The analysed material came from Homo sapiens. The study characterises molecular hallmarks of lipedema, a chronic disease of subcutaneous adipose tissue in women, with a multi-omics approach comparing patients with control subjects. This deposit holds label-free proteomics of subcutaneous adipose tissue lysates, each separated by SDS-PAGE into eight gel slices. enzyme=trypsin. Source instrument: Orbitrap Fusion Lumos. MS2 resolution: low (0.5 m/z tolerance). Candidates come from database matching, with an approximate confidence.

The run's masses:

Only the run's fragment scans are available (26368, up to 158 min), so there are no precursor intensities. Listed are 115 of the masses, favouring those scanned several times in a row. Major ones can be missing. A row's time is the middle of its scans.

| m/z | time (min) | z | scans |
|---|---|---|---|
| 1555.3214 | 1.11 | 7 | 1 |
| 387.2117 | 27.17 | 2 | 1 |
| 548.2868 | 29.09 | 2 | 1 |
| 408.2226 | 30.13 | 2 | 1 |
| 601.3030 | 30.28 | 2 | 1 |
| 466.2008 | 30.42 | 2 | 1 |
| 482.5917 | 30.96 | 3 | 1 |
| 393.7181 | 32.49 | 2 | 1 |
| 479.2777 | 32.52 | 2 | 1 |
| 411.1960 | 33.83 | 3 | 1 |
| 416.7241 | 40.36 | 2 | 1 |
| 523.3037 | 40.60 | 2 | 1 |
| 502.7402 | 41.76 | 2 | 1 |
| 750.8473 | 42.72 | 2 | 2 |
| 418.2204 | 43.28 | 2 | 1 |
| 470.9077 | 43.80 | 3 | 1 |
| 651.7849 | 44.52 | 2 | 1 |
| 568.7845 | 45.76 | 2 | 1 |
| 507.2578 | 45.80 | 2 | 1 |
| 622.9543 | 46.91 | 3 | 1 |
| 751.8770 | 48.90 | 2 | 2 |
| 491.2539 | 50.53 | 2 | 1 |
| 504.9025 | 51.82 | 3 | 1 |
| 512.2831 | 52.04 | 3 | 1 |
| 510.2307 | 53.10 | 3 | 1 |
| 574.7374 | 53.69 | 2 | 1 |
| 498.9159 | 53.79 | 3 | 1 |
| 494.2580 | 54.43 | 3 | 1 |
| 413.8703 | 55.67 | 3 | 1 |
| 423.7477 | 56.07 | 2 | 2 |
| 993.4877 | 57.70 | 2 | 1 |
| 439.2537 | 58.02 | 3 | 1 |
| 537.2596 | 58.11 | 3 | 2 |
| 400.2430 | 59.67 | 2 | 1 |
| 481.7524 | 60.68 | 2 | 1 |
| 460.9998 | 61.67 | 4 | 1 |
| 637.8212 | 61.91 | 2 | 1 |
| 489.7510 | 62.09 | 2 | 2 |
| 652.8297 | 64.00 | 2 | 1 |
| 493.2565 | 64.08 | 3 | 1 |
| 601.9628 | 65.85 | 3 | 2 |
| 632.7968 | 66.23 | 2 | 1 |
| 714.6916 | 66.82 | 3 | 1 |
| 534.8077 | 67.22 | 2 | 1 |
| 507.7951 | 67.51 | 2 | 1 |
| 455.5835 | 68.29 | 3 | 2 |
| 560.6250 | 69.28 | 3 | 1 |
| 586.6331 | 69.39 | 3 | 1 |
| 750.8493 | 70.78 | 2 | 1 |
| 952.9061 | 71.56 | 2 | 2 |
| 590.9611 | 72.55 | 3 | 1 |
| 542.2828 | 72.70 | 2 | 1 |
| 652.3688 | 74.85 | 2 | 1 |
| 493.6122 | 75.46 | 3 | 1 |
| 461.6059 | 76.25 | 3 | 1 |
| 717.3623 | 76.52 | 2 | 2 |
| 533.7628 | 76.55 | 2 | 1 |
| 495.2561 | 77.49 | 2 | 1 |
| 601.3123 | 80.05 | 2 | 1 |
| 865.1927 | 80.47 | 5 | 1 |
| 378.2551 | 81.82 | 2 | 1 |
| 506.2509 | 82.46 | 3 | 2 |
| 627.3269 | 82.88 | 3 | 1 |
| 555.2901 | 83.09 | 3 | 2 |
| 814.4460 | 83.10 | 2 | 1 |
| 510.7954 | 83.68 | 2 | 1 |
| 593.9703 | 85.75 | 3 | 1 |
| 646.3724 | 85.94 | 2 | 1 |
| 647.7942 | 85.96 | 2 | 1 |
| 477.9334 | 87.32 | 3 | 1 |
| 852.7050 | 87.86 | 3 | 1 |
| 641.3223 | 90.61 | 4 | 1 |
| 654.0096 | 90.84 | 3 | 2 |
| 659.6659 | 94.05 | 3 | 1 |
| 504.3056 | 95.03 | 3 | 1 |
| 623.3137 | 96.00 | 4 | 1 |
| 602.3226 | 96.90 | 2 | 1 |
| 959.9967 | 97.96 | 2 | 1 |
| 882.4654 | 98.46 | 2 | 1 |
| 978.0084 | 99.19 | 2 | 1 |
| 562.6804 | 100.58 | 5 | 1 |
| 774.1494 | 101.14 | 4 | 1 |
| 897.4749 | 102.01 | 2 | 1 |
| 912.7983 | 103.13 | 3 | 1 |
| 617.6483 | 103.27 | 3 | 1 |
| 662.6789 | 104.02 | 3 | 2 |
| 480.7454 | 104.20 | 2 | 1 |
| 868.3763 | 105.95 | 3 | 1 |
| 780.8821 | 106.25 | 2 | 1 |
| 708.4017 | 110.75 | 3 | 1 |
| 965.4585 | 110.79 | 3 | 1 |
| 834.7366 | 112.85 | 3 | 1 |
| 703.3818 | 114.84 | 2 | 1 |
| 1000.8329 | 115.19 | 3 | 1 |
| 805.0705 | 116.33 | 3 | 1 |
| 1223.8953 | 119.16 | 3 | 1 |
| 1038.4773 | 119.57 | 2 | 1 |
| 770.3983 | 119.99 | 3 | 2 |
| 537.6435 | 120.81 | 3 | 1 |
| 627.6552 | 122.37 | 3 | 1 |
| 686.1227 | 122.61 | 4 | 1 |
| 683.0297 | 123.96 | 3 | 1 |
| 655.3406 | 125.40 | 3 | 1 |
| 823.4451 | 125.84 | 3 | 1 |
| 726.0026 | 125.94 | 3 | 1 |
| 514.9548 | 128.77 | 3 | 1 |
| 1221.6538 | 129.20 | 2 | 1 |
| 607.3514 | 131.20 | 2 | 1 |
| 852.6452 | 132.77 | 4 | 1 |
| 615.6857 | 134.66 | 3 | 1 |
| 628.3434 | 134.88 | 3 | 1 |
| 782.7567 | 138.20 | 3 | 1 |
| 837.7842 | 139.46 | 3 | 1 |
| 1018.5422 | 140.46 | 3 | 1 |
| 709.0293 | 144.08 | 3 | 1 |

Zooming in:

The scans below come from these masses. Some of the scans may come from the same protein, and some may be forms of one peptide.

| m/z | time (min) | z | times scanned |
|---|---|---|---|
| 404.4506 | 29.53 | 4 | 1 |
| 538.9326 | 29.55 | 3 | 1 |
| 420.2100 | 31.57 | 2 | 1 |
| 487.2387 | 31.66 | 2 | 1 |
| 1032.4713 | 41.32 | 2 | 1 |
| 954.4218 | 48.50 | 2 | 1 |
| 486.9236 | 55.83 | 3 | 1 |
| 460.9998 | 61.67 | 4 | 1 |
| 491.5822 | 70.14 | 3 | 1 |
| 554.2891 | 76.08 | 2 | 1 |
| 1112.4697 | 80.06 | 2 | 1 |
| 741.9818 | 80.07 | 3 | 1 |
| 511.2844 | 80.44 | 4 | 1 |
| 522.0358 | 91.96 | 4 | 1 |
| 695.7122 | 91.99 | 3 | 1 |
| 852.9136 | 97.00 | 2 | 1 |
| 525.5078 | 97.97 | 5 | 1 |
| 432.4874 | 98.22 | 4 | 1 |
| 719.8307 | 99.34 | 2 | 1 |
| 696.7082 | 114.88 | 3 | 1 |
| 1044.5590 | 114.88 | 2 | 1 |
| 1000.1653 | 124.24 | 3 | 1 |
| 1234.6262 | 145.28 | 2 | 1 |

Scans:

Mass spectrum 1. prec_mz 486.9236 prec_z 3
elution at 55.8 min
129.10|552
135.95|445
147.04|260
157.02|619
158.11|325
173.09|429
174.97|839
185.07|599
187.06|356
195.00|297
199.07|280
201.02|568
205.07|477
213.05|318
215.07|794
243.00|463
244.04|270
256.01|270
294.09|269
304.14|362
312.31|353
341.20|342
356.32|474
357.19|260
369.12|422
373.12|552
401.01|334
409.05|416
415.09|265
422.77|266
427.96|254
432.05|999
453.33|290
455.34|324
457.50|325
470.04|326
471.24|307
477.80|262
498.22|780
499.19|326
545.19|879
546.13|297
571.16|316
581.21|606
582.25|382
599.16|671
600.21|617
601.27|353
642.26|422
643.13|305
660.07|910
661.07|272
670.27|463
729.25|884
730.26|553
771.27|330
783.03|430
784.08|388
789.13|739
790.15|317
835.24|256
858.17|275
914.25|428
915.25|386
Match: HEWFEAILKER as its M+1 isotope - good, 95%
Annotation: {"157.02": "y1-18", "174.97": "y1", "304.14": "y2", "401.01": "b6^2", "415.09": "y3-17", "432.05": "y3", "457.50": "b7^2", "545.19": "y4", "546.13": "y4+i", "642.26": "b10^2", "729.25": "y6 or b5", "858.17": "y7"}

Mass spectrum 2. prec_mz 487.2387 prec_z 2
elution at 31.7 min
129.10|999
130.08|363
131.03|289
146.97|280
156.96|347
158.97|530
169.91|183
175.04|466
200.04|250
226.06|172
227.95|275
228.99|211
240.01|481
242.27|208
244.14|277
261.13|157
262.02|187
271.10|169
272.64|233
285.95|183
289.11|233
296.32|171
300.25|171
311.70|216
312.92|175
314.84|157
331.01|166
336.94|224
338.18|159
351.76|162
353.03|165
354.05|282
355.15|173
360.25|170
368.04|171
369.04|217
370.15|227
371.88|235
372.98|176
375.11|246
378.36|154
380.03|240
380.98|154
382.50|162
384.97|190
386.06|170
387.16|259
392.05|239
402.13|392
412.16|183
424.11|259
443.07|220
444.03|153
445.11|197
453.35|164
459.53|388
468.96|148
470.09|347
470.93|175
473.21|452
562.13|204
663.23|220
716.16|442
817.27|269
Match: EQNEALNR - firm, 99%
Annotation: {"156.96": "y1-18", "175.04": "y1", "240.01": "b2-18", "271.10": "y2-18", "289.11": "y2", "354.05": "b3-18", "402.13": "y3", "473.21": "y4", "716.16": "y6"}

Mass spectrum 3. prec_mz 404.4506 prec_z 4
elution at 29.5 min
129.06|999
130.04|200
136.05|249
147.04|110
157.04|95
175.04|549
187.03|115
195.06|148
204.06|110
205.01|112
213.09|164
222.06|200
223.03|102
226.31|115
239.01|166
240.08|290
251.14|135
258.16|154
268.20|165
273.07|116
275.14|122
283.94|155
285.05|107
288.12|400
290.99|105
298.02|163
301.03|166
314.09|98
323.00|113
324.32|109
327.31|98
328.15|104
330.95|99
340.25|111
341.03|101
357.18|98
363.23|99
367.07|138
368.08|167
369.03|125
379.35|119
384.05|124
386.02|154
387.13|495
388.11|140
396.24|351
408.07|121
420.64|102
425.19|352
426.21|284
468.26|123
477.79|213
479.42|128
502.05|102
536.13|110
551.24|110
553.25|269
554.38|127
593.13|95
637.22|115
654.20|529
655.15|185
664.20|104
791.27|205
Match: EKQGAM[Oxidation]YHTQHLR - firm, 99%
Annotation: {"136.05": "imm Y", "157.04": "y1-18", "175.04": "y1", "222.06": "b4^2", "240.08": "b2-18", "258.16": "b2", "288.12": "y2", "368.08": "b3-18 or y8^3", "387.13": "y6-18^2", "396.24": "y6^2", "425.19": "y3", "477.79": "y7^2", "551.24": "y8^2", "553.25": "y4", "554.38": "y4+i", "637.22": "y5-17", "654.20": "y5", "655.15": "y5+i", "664.20": "b11^2", "791.27": "y6"}

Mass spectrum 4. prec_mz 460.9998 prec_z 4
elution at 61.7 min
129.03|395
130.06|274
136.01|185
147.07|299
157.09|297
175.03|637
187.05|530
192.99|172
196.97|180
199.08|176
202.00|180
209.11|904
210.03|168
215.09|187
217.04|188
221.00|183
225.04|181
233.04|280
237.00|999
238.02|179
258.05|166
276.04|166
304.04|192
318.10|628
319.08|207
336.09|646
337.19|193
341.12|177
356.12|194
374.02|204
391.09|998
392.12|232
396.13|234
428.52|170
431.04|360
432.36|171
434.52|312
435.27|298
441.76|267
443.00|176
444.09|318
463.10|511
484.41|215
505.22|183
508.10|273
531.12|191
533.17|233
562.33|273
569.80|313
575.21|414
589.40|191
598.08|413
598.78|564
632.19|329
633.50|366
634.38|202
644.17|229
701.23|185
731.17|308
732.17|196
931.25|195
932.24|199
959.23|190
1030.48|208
Match: HVVPAQVHVNGGALASER - firm, 99%
Annotation: {"175.03": "y1", "209.11": "a2", "217.04": "b4^2", "237.00": "b2", "304.04": "y2", "318.10": "b3-18", "336.09": "b3", "391.09": "y3", "392.12": "y3+i", "484.41": "b9^2 or b15^3", "569.80": "b11^2", "575.21": "y5", "589.40": "b12-18^2", "598.78": "b12^2", "632.19": "b6", "633.50": "b13^2"}

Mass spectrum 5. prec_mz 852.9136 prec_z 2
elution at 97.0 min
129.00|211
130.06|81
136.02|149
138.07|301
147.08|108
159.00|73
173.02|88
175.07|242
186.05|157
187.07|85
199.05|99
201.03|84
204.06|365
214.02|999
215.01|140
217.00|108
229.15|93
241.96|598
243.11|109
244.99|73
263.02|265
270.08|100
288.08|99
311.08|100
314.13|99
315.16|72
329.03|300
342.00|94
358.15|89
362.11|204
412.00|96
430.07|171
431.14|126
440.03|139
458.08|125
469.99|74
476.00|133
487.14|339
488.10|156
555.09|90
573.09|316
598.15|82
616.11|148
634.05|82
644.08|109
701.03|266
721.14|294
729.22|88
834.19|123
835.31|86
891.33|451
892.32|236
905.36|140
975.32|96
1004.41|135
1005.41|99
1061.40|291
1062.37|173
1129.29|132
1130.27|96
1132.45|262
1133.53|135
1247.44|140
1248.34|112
Match: QISEDSERTGGSPSVR - good, 90%
Annotation: {"175.07": "y1", "214.02": "a2", "241.96": "b2", "311.08": "b3-18", "329.03": "b3", "430.07": "a4", "440.03": "b4-18", "458.08": "b4 or y4", "555.09": "b5-18", "573.09": "b5", "1132.45": "y11", "1133.53": "y11+i", "1247.44": "y12 or b12"}

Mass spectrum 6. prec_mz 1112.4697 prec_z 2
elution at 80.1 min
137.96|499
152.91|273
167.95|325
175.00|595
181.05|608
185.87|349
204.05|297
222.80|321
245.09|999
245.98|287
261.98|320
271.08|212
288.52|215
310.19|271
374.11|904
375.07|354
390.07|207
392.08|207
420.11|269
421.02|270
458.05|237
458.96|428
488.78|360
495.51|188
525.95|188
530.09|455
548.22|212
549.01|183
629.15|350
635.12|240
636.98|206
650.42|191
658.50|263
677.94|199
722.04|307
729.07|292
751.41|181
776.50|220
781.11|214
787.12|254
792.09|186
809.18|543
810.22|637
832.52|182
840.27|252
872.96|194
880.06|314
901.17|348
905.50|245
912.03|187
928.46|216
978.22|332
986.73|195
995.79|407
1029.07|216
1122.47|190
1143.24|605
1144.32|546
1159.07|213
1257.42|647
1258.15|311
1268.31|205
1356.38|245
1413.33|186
Match: SYPM[Oxidation]EPM[Oxidation]VNGGGYPYESASR - firm, 99%
Annotation: {"175.00": "y1", "261.98": "y2", "420.11": "y4", "629.15": "y12^2", "809.18": "y7", "840.27": "a7", "1143.24": "y11", "1144.32": "y11+i", "1257.42": "y12", "1356.38": "y13"}

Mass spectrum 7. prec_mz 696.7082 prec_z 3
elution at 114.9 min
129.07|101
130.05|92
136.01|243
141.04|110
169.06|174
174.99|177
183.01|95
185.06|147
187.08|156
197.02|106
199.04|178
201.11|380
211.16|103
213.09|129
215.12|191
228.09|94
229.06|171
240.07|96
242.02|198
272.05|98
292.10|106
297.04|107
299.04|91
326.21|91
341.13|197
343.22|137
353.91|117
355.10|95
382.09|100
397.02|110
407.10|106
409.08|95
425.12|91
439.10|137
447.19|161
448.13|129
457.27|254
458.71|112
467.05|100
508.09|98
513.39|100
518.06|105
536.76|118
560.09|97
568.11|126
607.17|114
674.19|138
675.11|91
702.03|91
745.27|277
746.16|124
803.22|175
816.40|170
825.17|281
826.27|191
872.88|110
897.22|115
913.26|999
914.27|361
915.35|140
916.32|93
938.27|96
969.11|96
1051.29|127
Match: LTDYQVTLQIPAANLSANR - firm, 99%
Annotation: {"136.01": "imm Y", "174.99": "y1", "187.08": "a2", "197.02": "b2-18", "215.12": "b2", "447.19": "y4", "457.27": "y9^2", "560.09": "y5", "674.19": "y6", "745.27": "y7", "746.16": "y7+i", "803.22": "b7-18", "816.40": "y8", "913.26": "y9", "914.27": "y9+i"}

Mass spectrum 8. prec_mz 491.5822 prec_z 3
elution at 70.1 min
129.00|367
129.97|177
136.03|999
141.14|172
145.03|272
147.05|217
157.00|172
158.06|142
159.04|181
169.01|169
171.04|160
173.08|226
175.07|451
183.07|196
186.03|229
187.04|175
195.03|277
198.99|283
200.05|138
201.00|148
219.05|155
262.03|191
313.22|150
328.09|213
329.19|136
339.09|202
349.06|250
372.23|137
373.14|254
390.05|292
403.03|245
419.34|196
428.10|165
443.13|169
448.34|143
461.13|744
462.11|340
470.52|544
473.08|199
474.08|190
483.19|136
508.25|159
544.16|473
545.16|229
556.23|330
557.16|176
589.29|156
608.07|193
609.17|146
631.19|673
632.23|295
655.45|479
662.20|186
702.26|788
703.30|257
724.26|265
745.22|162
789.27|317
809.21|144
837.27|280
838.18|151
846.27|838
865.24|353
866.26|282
Match: VFRIDAYM[Oxidation]AQSR - firm, 99%
Annotation: {"136.03": "imm Y", "157.00": "y1-18", "175.07": "y1", "219.05": "a2", "262.03": "y2", "390.05": "y3", "403.03": "b3", "443.13": "y4-18", "461.13": "y4", "608.07": "y5", "631.19": "b5", "632.23": "b5+i", "702.26": "b6", "703.30": "b6+i", "865.24": "b7"}

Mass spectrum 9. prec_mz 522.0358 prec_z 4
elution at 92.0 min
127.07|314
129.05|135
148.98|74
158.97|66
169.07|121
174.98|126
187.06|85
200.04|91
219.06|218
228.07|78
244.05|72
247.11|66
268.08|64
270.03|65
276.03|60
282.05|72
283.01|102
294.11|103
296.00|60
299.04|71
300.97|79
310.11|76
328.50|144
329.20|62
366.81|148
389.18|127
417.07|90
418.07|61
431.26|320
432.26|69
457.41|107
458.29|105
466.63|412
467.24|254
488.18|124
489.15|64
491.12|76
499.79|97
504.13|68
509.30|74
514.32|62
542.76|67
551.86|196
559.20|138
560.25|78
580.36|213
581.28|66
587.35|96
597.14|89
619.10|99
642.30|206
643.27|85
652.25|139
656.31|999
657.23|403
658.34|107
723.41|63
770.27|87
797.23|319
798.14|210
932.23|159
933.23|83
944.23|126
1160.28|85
Match: HSHAGELEALGGVK[Carbamyl]PAVLTR - good, 90%
Annotation: {"174.98": "y1", "276.03": "y2", "310.11": "b6^2", "366.81": "b7^2", "389.18": "y3", "431.26": "b8^2", "466.63": "b9^2", "488.18": "y4", "514.32": "b10-18^2", "542.76": "b11-18^2", "551.86": "b11^2 or y16^3", "559.20": "y5", "580.36": "b12^2", "619.10": "b6", "656.31": "y6", "657.23": "y6+i", "932.23": "b9", "933.23": "b9+i"}

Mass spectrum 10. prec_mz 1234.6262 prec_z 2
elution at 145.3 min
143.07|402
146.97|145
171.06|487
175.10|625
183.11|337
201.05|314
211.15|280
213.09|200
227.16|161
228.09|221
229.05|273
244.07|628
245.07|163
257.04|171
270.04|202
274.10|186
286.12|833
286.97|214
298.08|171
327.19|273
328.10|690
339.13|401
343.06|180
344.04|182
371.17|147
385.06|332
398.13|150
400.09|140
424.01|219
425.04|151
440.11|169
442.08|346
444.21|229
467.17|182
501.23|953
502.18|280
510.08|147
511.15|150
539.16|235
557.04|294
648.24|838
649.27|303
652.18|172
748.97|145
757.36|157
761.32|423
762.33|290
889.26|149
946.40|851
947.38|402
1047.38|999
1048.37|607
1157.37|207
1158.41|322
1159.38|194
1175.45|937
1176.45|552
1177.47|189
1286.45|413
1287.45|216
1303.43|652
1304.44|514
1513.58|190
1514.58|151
Match: GLDLN[Deamidated]GGPDDPLQQTGQLFGGLVR - tentative, 40%
Annotation: {"143.07": "a2", "171.06": "b2", "175.10": "y1", "257.04": "y2-17", "274.10": "y2", "286.12": "b3", "371.17": "a4", "444.21": "y4", "501.23": "y5", "502.18": "y5+i", "648.24": "y6", "649.27": "y6+i", "652.18": "y12^2", "757.36": "y14^2", "761.32": "y7", "889.26": "y8", "946.40": "y9", "947.38": "y9+i", "1047.38": "y10", "1048.37": "y10+i", "1157.37": "y11-18", "1175.45": "y11", "1176.45": "y11+i", "1303.43": "y12", "1304.44": "y12+i", "1513.58": "y14", "1514.58": "y14+i"}

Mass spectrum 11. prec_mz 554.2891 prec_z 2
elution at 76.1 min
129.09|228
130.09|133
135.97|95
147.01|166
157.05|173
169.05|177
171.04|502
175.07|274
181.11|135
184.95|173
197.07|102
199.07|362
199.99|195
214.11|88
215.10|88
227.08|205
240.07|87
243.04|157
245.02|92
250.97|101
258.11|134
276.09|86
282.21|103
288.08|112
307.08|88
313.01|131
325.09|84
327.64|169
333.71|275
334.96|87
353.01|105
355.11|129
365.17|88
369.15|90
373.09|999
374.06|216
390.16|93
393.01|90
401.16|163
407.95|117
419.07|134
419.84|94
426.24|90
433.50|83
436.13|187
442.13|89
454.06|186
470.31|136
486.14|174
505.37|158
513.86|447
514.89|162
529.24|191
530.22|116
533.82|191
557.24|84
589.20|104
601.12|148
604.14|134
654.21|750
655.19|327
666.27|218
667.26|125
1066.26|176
Match: [Gln->pyro-Glu]-QGSPTPALPEK - firm, 99%
Annotation: {"147.01": "y1", "169.05": "b2", "276.09": "y2", "325.09": "a4", "327.64": "y6^2", "334.96": "b4-18", "353.01": "b4", "355.11": "y3-18", "373.09": "y3", "374.06": "y3+i", "436.13": "b5-18", "454.06": "b5", "470.31": "y9^2", "486.14": "y4", "557.24": "y5", "604.14": "b7-18", "654.21": "y6", "655.19": "y6+i"}

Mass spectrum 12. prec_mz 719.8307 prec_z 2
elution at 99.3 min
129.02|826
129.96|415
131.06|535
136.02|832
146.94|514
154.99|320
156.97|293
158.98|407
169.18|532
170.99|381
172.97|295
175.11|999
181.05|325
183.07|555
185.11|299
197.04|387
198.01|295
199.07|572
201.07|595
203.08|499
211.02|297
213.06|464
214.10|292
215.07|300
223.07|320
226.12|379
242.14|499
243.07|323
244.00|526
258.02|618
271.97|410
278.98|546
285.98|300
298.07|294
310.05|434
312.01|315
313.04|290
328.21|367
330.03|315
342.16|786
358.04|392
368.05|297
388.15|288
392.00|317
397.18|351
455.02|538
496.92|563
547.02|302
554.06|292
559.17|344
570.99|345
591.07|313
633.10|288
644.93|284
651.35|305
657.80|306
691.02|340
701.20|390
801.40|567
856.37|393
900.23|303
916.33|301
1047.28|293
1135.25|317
Match: M[Oxidation]MLMSTATAFYR - tentative, 55%; or MM[Oxidation]LMSTATAFYR - speculative, 35%
Positional isomers that this scan does not fully resolve.
Annotation for the first candidate: {"136.02": "imm Y", "156.97": "y1-18", "175.11": "y1", "278.98": "b2", "392.00": "b3", "916.33": "y8", "1047.28": "y9"}

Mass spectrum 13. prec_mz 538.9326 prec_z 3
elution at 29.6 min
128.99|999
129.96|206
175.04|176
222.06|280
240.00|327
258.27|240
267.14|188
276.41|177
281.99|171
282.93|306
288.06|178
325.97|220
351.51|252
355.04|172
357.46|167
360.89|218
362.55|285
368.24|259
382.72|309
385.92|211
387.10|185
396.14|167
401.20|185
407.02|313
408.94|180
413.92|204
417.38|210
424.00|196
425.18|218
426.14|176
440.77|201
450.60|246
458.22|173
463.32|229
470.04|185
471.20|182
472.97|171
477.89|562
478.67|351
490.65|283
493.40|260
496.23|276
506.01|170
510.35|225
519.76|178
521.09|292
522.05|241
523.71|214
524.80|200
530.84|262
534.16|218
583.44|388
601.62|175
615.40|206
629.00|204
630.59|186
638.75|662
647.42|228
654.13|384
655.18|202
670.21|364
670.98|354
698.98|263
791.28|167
Same neutral mass as scan 3, at another charge and at about the same time. Shared peaks include scan 3's y1, y2, y5, y6, y6^2 and y7^2.
Match: EKQGAM[Oxidation]YHTQHLR - firm, 99%
Annotation: {"175.04": "y1", "288.06": "y2", "368.24": "b3-18 or y8^3", "396.14": "y6^2", "425.18": "y3 or b4-18", "477.89": "y7^2", "496.23": "b5-18 or y12^3", "615.40": "y10^2", "654.13": "y5", "655.18": "y5+i", "791.28": "y6"}

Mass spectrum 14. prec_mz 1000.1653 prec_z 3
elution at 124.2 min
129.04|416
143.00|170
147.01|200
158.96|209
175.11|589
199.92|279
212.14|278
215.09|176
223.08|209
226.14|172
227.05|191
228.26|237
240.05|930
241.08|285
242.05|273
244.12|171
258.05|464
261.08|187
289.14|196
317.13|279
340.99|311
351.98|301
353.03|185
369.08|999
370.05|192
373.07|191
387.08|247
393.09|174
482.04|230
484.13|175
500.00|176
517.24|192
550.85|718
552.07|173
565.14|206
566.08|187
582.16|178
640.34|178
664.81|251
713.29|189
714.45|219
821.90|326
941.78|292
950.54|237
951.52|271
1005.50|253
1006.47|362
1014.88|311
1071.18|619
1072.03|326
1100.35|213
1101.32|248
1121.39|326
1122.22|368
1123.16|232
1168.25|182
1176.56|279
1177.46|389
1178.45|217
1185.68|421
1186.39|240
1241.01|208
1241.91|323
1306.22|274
Match: EQELQQTLQQEQSVLDQLRGEAEAAR as its M+1 isotope - good, 85%
Annotation: {"175.11": "y1", "240.05": "b2-18", "258.05": "b2", "317.13": "y3", "369.08": "b3-18", "370.05": "b3-18+i", "387.08": "b3", "517.24": "y5", "550.85": "y10^2", "664.81": "y12^2", "714.45": "y13^2 or y19^3", "821.90": "y15^2", "950.54": "y17^2", "1014.88": "y18^2", "1071.18": "y19^2", "1100.35": "y10", "1121.39": "y20^2", "1176.56": "b20^2 or y21-18^2", "1185.68": "y21^2", "1306.22": "y23^2"}

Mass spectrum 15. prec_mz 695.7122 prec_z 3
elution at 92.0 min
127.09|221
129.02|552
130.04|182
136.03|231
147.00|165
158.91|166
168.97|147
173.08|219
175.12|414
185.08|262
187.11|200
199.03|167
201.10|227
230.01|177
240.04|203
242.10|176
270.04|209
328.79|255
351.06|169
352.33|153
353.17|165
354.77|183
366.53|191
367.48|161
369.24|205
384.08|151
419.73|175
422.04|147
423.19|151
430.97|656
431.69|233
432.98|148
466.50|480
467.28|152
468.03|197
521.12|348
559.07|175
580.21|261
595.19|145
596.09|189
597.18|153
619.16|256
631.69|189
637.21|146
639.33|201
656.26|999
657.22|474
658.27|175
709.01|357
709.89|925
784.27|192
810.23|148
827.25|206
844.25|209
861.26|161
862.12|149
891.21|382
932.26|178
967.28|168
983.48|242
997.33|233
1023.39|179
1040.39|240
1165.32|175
Same neutral mass as scan 9, in a different charge state and at about the same time. The peaks in common include scan 9's b7^2, b8^2, b9, b9^2, b12^2, y1, y5 and y6.
Match: HSHAGELEALGGVK[Carbamyl]PAVLTR - good, 90%
Annotation: {"175.12": "y1", "328.79": "y6^2", "366.53": "b7^2", "430.97": "b8^2", "432.98": "b4", "466.50": "b9^2", "521.12": "y10^2", "559.07": "y5", "580.21": "b12^2", "619.16": "b6", "639.33": "y6-17", "656.26": "y6", "657.22": "y6+i", "827.25": "y7 or y16^2", "861.26": "b8", "932.26": "b9", "983.48": "y9", "1040.39": "y10"}

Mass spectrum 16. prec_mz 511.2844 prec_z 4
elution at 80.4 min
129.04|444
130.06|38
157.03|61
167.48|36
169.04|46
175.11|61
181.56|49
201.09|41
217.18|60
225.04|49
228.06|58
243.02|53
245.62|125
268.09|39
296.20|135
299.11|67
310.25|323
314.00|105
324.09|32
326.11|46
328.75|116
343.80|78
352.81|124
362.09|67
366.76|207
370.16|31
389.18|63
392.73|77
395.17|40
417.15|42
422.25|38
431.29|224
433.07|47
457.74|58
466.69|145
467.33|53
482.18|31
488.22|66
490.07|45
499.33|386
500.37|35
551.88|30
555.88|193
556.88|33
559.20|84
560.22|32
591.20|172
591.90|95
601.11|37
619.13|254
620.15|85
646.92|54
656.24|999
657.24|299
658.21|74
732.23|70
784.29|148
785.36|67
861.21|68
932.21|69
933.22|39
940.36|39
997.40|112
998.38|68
Compared with scan 9, the neutral mass is about 43.01 Da lighter. The peaks in common include scan 9's b8^2, b9, b9^2, y1, y3, y4, y5 and y6.
Match: HSHAGELEALGGVKPAVLTR - firm, 99%
Annotation: {"175.11": "y1", "225.04": "b2", "245.62": "b5^2", "310.25": "b6^2", "328.75": "y6^2", "362.09": "b3", "366.76": "b7^2", "389.18": "y3", "431.29": "b8^2", "433.07": "b4", "466.69": "b9^2", "488.22": "y4", "490.07": "b5", "499.33": "y10^2", "555.88": "y11^2", "559.20": "y5", "560.22": "y5+i", "591.20": "y12^2", "601.11": "b6-18", "619.13": "b6", "620.15": "b6+i", "656.24": "y6", "657.24": "y6+i", "732.23": "b7", "784.29": "y7", "785.36": "y7+i", "861.21": "b8", "932.21": "b9", "933.22": "b9+i", "940.36": "y9", "997.40": "y10", "998.38": "y10+i"}

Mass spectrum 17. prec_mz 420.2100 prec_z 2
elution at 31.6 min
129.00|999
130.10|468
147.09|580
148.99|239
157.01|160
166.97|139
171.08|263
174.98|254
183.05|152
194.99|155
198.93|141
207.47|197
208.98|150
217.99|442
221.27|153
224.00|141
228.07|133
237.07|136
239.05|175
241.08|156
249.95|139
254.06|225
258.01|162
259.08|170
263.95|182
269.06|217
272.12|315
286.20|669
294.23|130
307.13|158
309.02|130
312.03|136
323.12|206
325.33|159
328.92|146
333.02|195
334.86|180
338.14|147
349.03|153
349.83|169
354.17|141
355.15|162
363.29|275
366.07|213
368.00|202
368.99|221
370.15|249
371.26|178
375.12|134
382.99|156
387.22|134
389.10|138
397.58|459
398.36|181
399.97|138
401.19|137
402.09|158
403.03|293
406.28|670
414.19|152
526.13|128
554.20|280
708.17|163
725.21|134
Match: no confident match

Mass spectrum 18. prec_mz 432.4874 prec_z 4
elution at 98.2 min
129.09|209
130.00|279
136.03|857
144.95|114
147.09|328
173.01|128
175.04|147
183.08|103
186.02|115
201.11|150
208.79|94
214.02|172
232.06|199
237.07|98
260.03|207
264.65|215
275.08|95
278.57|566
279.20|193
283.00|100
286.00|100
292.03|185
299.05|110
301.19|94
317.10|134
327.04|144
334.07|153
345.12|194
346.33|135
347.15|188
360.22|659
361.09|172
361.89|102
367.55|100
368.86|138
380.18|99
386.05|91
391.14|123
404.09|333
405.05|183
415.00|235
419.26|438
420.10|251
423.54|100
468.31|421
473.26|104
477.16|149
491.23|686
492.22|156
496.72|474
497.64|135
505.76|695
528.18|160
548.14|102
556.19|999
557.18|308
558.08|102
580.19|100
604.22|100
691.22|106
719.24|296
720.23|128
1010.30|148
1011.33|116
Match: RYVHYFSGLLSGSIK - firm, 99%
Annotation: {"129.09": "a1 or y1-18", "130.00": "y1-17", "136.03": "imm Y", "147.09": "y1", "260.03": "y2", "278.57": "b4^2", "292.03": "a2", "347.15": "y3", "360.22": "b5^2", "391.14": "a3", "404.09": "y4", "419.26": "b3", "468.31": "b7-18^2", "477.16": "b7^2", "491.23": "y5", "492.22": "y5+i", "496.72": "b8-18^2", "505.76": "b8^2", "556.19": "b4", "557.18": "b4+i", "604.22": "y6", "719.24": "b5", "720.23": "b5+i", "1010.30": "b8", "1011.33": "b8+i"}

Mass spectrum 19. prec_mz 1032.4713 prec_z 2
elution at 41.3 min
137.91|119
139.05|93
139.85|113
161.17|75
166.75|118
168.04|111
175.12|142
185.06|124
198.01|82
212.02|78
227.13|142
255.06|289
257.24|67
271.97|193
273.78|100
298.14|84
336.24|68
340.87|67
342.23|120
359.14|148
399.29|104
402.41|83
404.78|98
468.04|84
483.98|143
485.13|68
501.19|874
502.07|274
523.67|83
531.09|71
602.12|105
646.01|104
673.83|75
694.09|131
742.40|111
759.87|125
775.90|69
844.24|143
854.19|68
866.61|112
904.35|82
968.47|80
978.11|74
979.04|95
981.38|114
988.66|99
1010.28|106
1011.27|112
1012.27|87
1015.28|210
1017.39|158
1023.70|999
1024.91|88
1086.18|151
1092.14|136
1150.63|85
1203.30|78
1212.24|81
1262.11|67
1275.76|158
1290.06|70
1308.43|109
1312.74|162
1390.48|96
Match: RAASDGQYENQSPEATSPR - good, 90%
Annotation: {"175.12": "y1", "255.06": "y2-17", "271.97": "y2", "340.87": "y3-18", "359.14": "y3", "483.98": "b5-17", "501.19": "b5", "502.07": "b5+i", "531.09": "y5", "844.24": "y8", "978.11": "b9", "1023.70": "parent-18^2", "1086.18": "y10", "1092.14": "b10", "1203.30": "b11-17"}

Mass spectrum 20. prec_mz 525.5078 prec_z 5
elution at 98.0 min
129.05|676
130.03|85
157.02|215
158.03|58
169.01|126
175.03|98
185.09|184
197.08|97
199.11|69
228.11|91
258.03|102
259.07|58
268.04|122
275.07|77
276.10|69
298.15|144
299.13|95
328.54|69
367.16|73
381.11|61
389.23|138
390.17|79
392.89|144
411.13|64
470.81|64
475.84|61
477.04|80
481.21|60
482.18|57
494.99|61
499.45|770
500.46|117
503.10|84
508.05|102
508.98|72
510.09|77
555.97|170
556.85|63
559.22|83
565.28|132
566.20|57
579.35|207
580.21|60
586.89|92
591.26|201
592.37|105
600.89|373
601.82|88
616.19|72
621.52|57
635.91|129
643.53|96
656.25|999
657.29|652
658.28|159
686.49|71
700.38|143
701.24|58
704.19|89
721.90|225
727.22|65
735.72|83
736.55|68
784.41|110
Against scan 9, the neutral mass is about 538.39 Da heavier. Shared peaks include scan 9's y1, y3 and y5.
Match: ALLLK[Carbamyl]HSHAGELEALGGVKPAVLTR - fair, 75%
Annotation: {"157.02": "y1-18 or a2", "175.03": "y1", "185.09": "b2", "298.15": "b3", "389.23": "y3", "392.89": "y7^2", "411.13": "b4", "470.81": "y9^2", "499.45": "y10^2", "559.22": "y5", "565.28": "b5-17", "566.20": "b5-17+i", "591.26": "y12^2", "600.89": "b11^2", "635.91": "y19^3", "656.25": "y6 or y13^2", "721.90": "b13^2", "784.41": "y7"}

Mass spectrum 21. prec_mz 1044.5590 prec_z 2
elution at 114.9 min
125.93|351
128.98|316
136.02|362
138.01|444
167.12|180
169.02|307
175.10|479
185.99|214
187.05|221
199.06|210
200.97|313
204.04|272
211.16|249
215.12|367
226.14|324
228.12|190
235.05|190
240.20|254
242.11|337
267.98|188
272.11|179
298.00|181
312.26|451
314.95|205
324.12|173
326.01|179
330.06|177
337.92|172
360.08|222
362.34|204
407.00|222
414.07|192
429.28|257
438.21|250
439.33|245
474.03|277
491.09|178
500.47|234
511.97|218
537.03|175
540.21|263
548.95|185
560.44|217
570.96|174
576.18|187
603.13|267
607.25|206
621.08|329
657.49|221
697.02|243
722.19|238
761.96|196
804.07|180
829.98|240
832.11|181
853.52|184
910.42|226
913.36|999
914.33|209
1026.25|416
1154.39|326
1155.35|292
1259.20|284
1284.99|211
The same neutral mass as scan 7, in a different charge state and at about the same time. Recurring here: scan 7's b2, y1 and y9.
Match: LTDYQVTLQIPAANLSANR - firm, 99%
Annotation: {"136.02": "imm Y", "175.10": "y1", "187.05": "a2", "215.12": "b2", "330.06": "b3", "360.08": "y3", "603.13": "b5-18", "621.08": "b5", "804.07": "b7-17", "913.36": "y9", "914.33": "y9+i", "1026.25": "y10", "1154.39": "y11", "1155.35": "y11+i"}

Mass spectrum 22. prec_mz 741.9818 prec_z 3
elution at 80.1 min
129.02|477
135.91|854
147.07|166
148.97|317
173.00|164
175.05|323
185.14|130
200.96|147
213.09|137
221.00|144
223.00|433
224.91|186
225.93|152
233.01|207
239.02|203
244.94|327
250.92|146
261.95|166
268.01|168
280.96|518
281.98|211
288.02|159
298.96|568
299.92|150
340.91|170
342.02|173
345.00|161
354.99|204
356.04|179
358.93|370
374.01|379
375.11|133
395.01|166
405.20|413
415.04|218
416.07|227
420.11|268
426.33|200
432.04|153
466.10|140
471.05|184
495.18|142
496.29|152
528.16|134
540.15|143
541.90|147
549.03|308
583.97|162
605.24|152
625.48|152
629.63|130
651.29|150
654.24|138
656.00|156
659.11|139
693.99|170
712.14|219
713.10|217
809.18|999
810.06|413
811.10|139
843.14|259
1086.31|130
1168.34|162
Same neutral mass as scan 6, at another charge and at about the same time. The peaks in common include that scan's y1, y2, y4, y7 and y12^2.
Match: SYPM[Oxidation]EPM[Oxidation]VNGGGYPYESASR - firm, 99%
Annotation: {"135.91": "imm Y", "175.05": "y1", "223.00": "a2", "233.01": "b2-18", "250.92": "b2", "261.95": "y2", "405.20": "y7^2", "420.11": "y4", "495.18": "b4", "549.03": "y5", "629.63": "y12^2", "712.14": "y6", "809.18": "y7", "810.06": "y7+i", "1086.31": "y10"}

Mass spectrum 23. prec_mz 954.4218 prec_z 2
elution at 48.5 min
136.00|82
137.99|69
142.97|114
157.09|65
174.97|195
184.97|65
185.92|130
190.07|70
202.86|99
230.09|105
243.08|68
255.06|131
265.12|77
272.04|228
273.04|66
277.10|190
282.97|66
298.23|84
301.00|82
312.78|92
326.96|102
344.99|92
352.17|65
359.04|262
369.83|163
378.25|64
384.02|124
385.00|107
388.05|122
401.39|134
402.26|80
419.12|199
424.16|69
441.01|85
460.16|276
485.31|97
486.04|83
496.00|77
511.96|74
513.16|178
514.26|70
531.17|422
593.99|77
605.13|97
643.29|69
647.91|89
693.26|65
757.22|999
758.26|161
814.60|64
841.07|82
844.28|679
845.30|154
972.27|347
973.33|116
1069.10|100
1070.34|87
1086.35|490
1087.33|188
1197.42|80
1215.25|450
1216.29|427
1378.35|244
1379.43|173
Compared with scan 19, the neutral mass is about 156.10 Da lighter. The peaks in common include scan 19's y1, y2, y3, y5, y8 and y10. Shifted by that mass: scan 19's b5 to 344.99 (b4 here).
Match: AASDGQYENQSPEATSPR - firm, 99%
Annotation: {"136.00": "imm Y", "142.97": "b2", "157.09": "y1-18", "174.97": "y1", "230.09": "b3", "255.06": "y2-17", "272.04": "y2", "326.96": "b4-18", "344.99": "b4", "359.04": "y3", "384.02": "b5-18", "460.16": "y4", "511.96": "b6-18", "513.16": "y5-18 or b6-17", "531.17": "y5", "643.29": "y6-17", "693.26": "b7", "757.22": "y7", "758.26": "y7+i", "844.28": "y8", "845.30": "y8+i", "972.27": "y9", "973.33": "y9+i", "1086.35": "y10", "1087.33": "y10+i", "1197.42": "y11-18", "1215.25": "y11", "1216.29": "y11+i", "1378.35": "y12", "1379.43": "y12+i"}

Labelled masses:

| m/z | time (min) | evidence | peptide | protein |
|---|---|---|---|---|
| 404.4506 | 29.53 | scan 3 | EKQGAM[Oxidation]YHTQHLR | TNS1 |
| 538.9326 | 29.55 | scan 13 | EKQGAM[Oxidation]YHTQHLR | TNS1 |
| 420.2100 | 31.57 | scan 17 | not assigned | - |
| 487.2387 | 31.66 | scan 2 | EQNEALNR | FYCO1 |
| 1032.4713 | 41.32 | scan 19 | RAASDGQYENQSPEATSPR | TNS1 |
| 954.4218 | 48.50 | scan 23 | AASDGQYENQSPEATSPR | TNS1 |
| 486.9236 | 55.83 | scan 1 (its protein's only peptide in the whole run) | HEWFEAILKER as its M+1 isotope | PREX2 (or a close relative) (rests on one peptide) |
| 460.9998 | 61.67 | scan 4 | HVVPAQVHVNGGALASER | TNS1 |
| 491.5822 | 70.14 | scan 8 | VFRIDAYM[Oxidation]AQSR | SLC4A1 |
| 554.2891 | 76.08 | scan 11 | [Gln->pyro-Glu]-QGSPTPALPEK | TNS1 |
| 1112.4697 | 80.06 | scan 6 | SYPM[Oxidation]EPM[Oxidation]VNGGGYPYESASR | TNS1 |
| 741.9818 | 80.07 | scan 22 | SYPM[Oxidation]EPM[Oxidation]VNGGGYPYESASR | TNS1 |
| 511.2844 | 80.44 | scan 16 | HSHAGELEALGGVKPAVLTR | SLC4A1 |
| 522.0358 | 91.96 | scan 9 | HSHAGELEALGGVK[Carbamyl]PAVLTR | SLC4A1 |
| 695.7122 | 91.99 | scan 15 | HSHAGELEALGGVK[Carbamyl]PAVLTR | SLC4A1 |
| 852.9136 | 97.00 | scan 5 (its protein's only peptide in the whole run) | QISEDSERTGGSPSVR | SPEN (rests on one peptide) |
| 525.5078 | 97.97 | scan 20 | ALLLK[Carbamyl]HSHAGELEALGGVKPAVLTR (uncertain) | SLC4A1, if the peptide is right |
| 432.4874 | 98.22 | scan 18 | RYVHYFSGLLSGSIK | TNS1 |
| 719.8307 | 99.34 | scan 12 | M[Oxidation]MLMSTATAFYR (site uncertain) | MGST1 |
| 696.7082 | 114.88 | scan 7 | LTDYQVTLQIPAANLSANR | KIF13A |
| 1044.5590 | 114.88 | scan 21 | LTDYQVTLQIPAANLSANR | KIF13A |
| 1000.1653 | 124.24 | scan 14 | EQELQQTLQQEQSVLDQLRGEAEAAR as its M+1 isotope | PLEC |
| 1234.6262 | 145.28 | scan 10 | GLDLN[Deamidated]GGPDDPLQQTGQLFGGLVR (only a guess) | SLC4A1, if the peptide is right |

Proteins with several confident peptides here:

- Scans 3, 4, 6, 11, 13, 18, 19, 22 and 23: 7 peptides of Tensin-1 (TNS1, Q9HBL0). These scans cover residues 289-303, 577-589, 604-621, 672-691, 1021-1039 and 1483-1493 of its 1839 residues.
- Scans 8, 9, 15 and 16: 2 peptides of Band 3 anion transport protein (SLC4A1, P02730). These scans cover residues 161-180 and 293-304 of its 911 residues. Scans 10 and 20 may belong here too.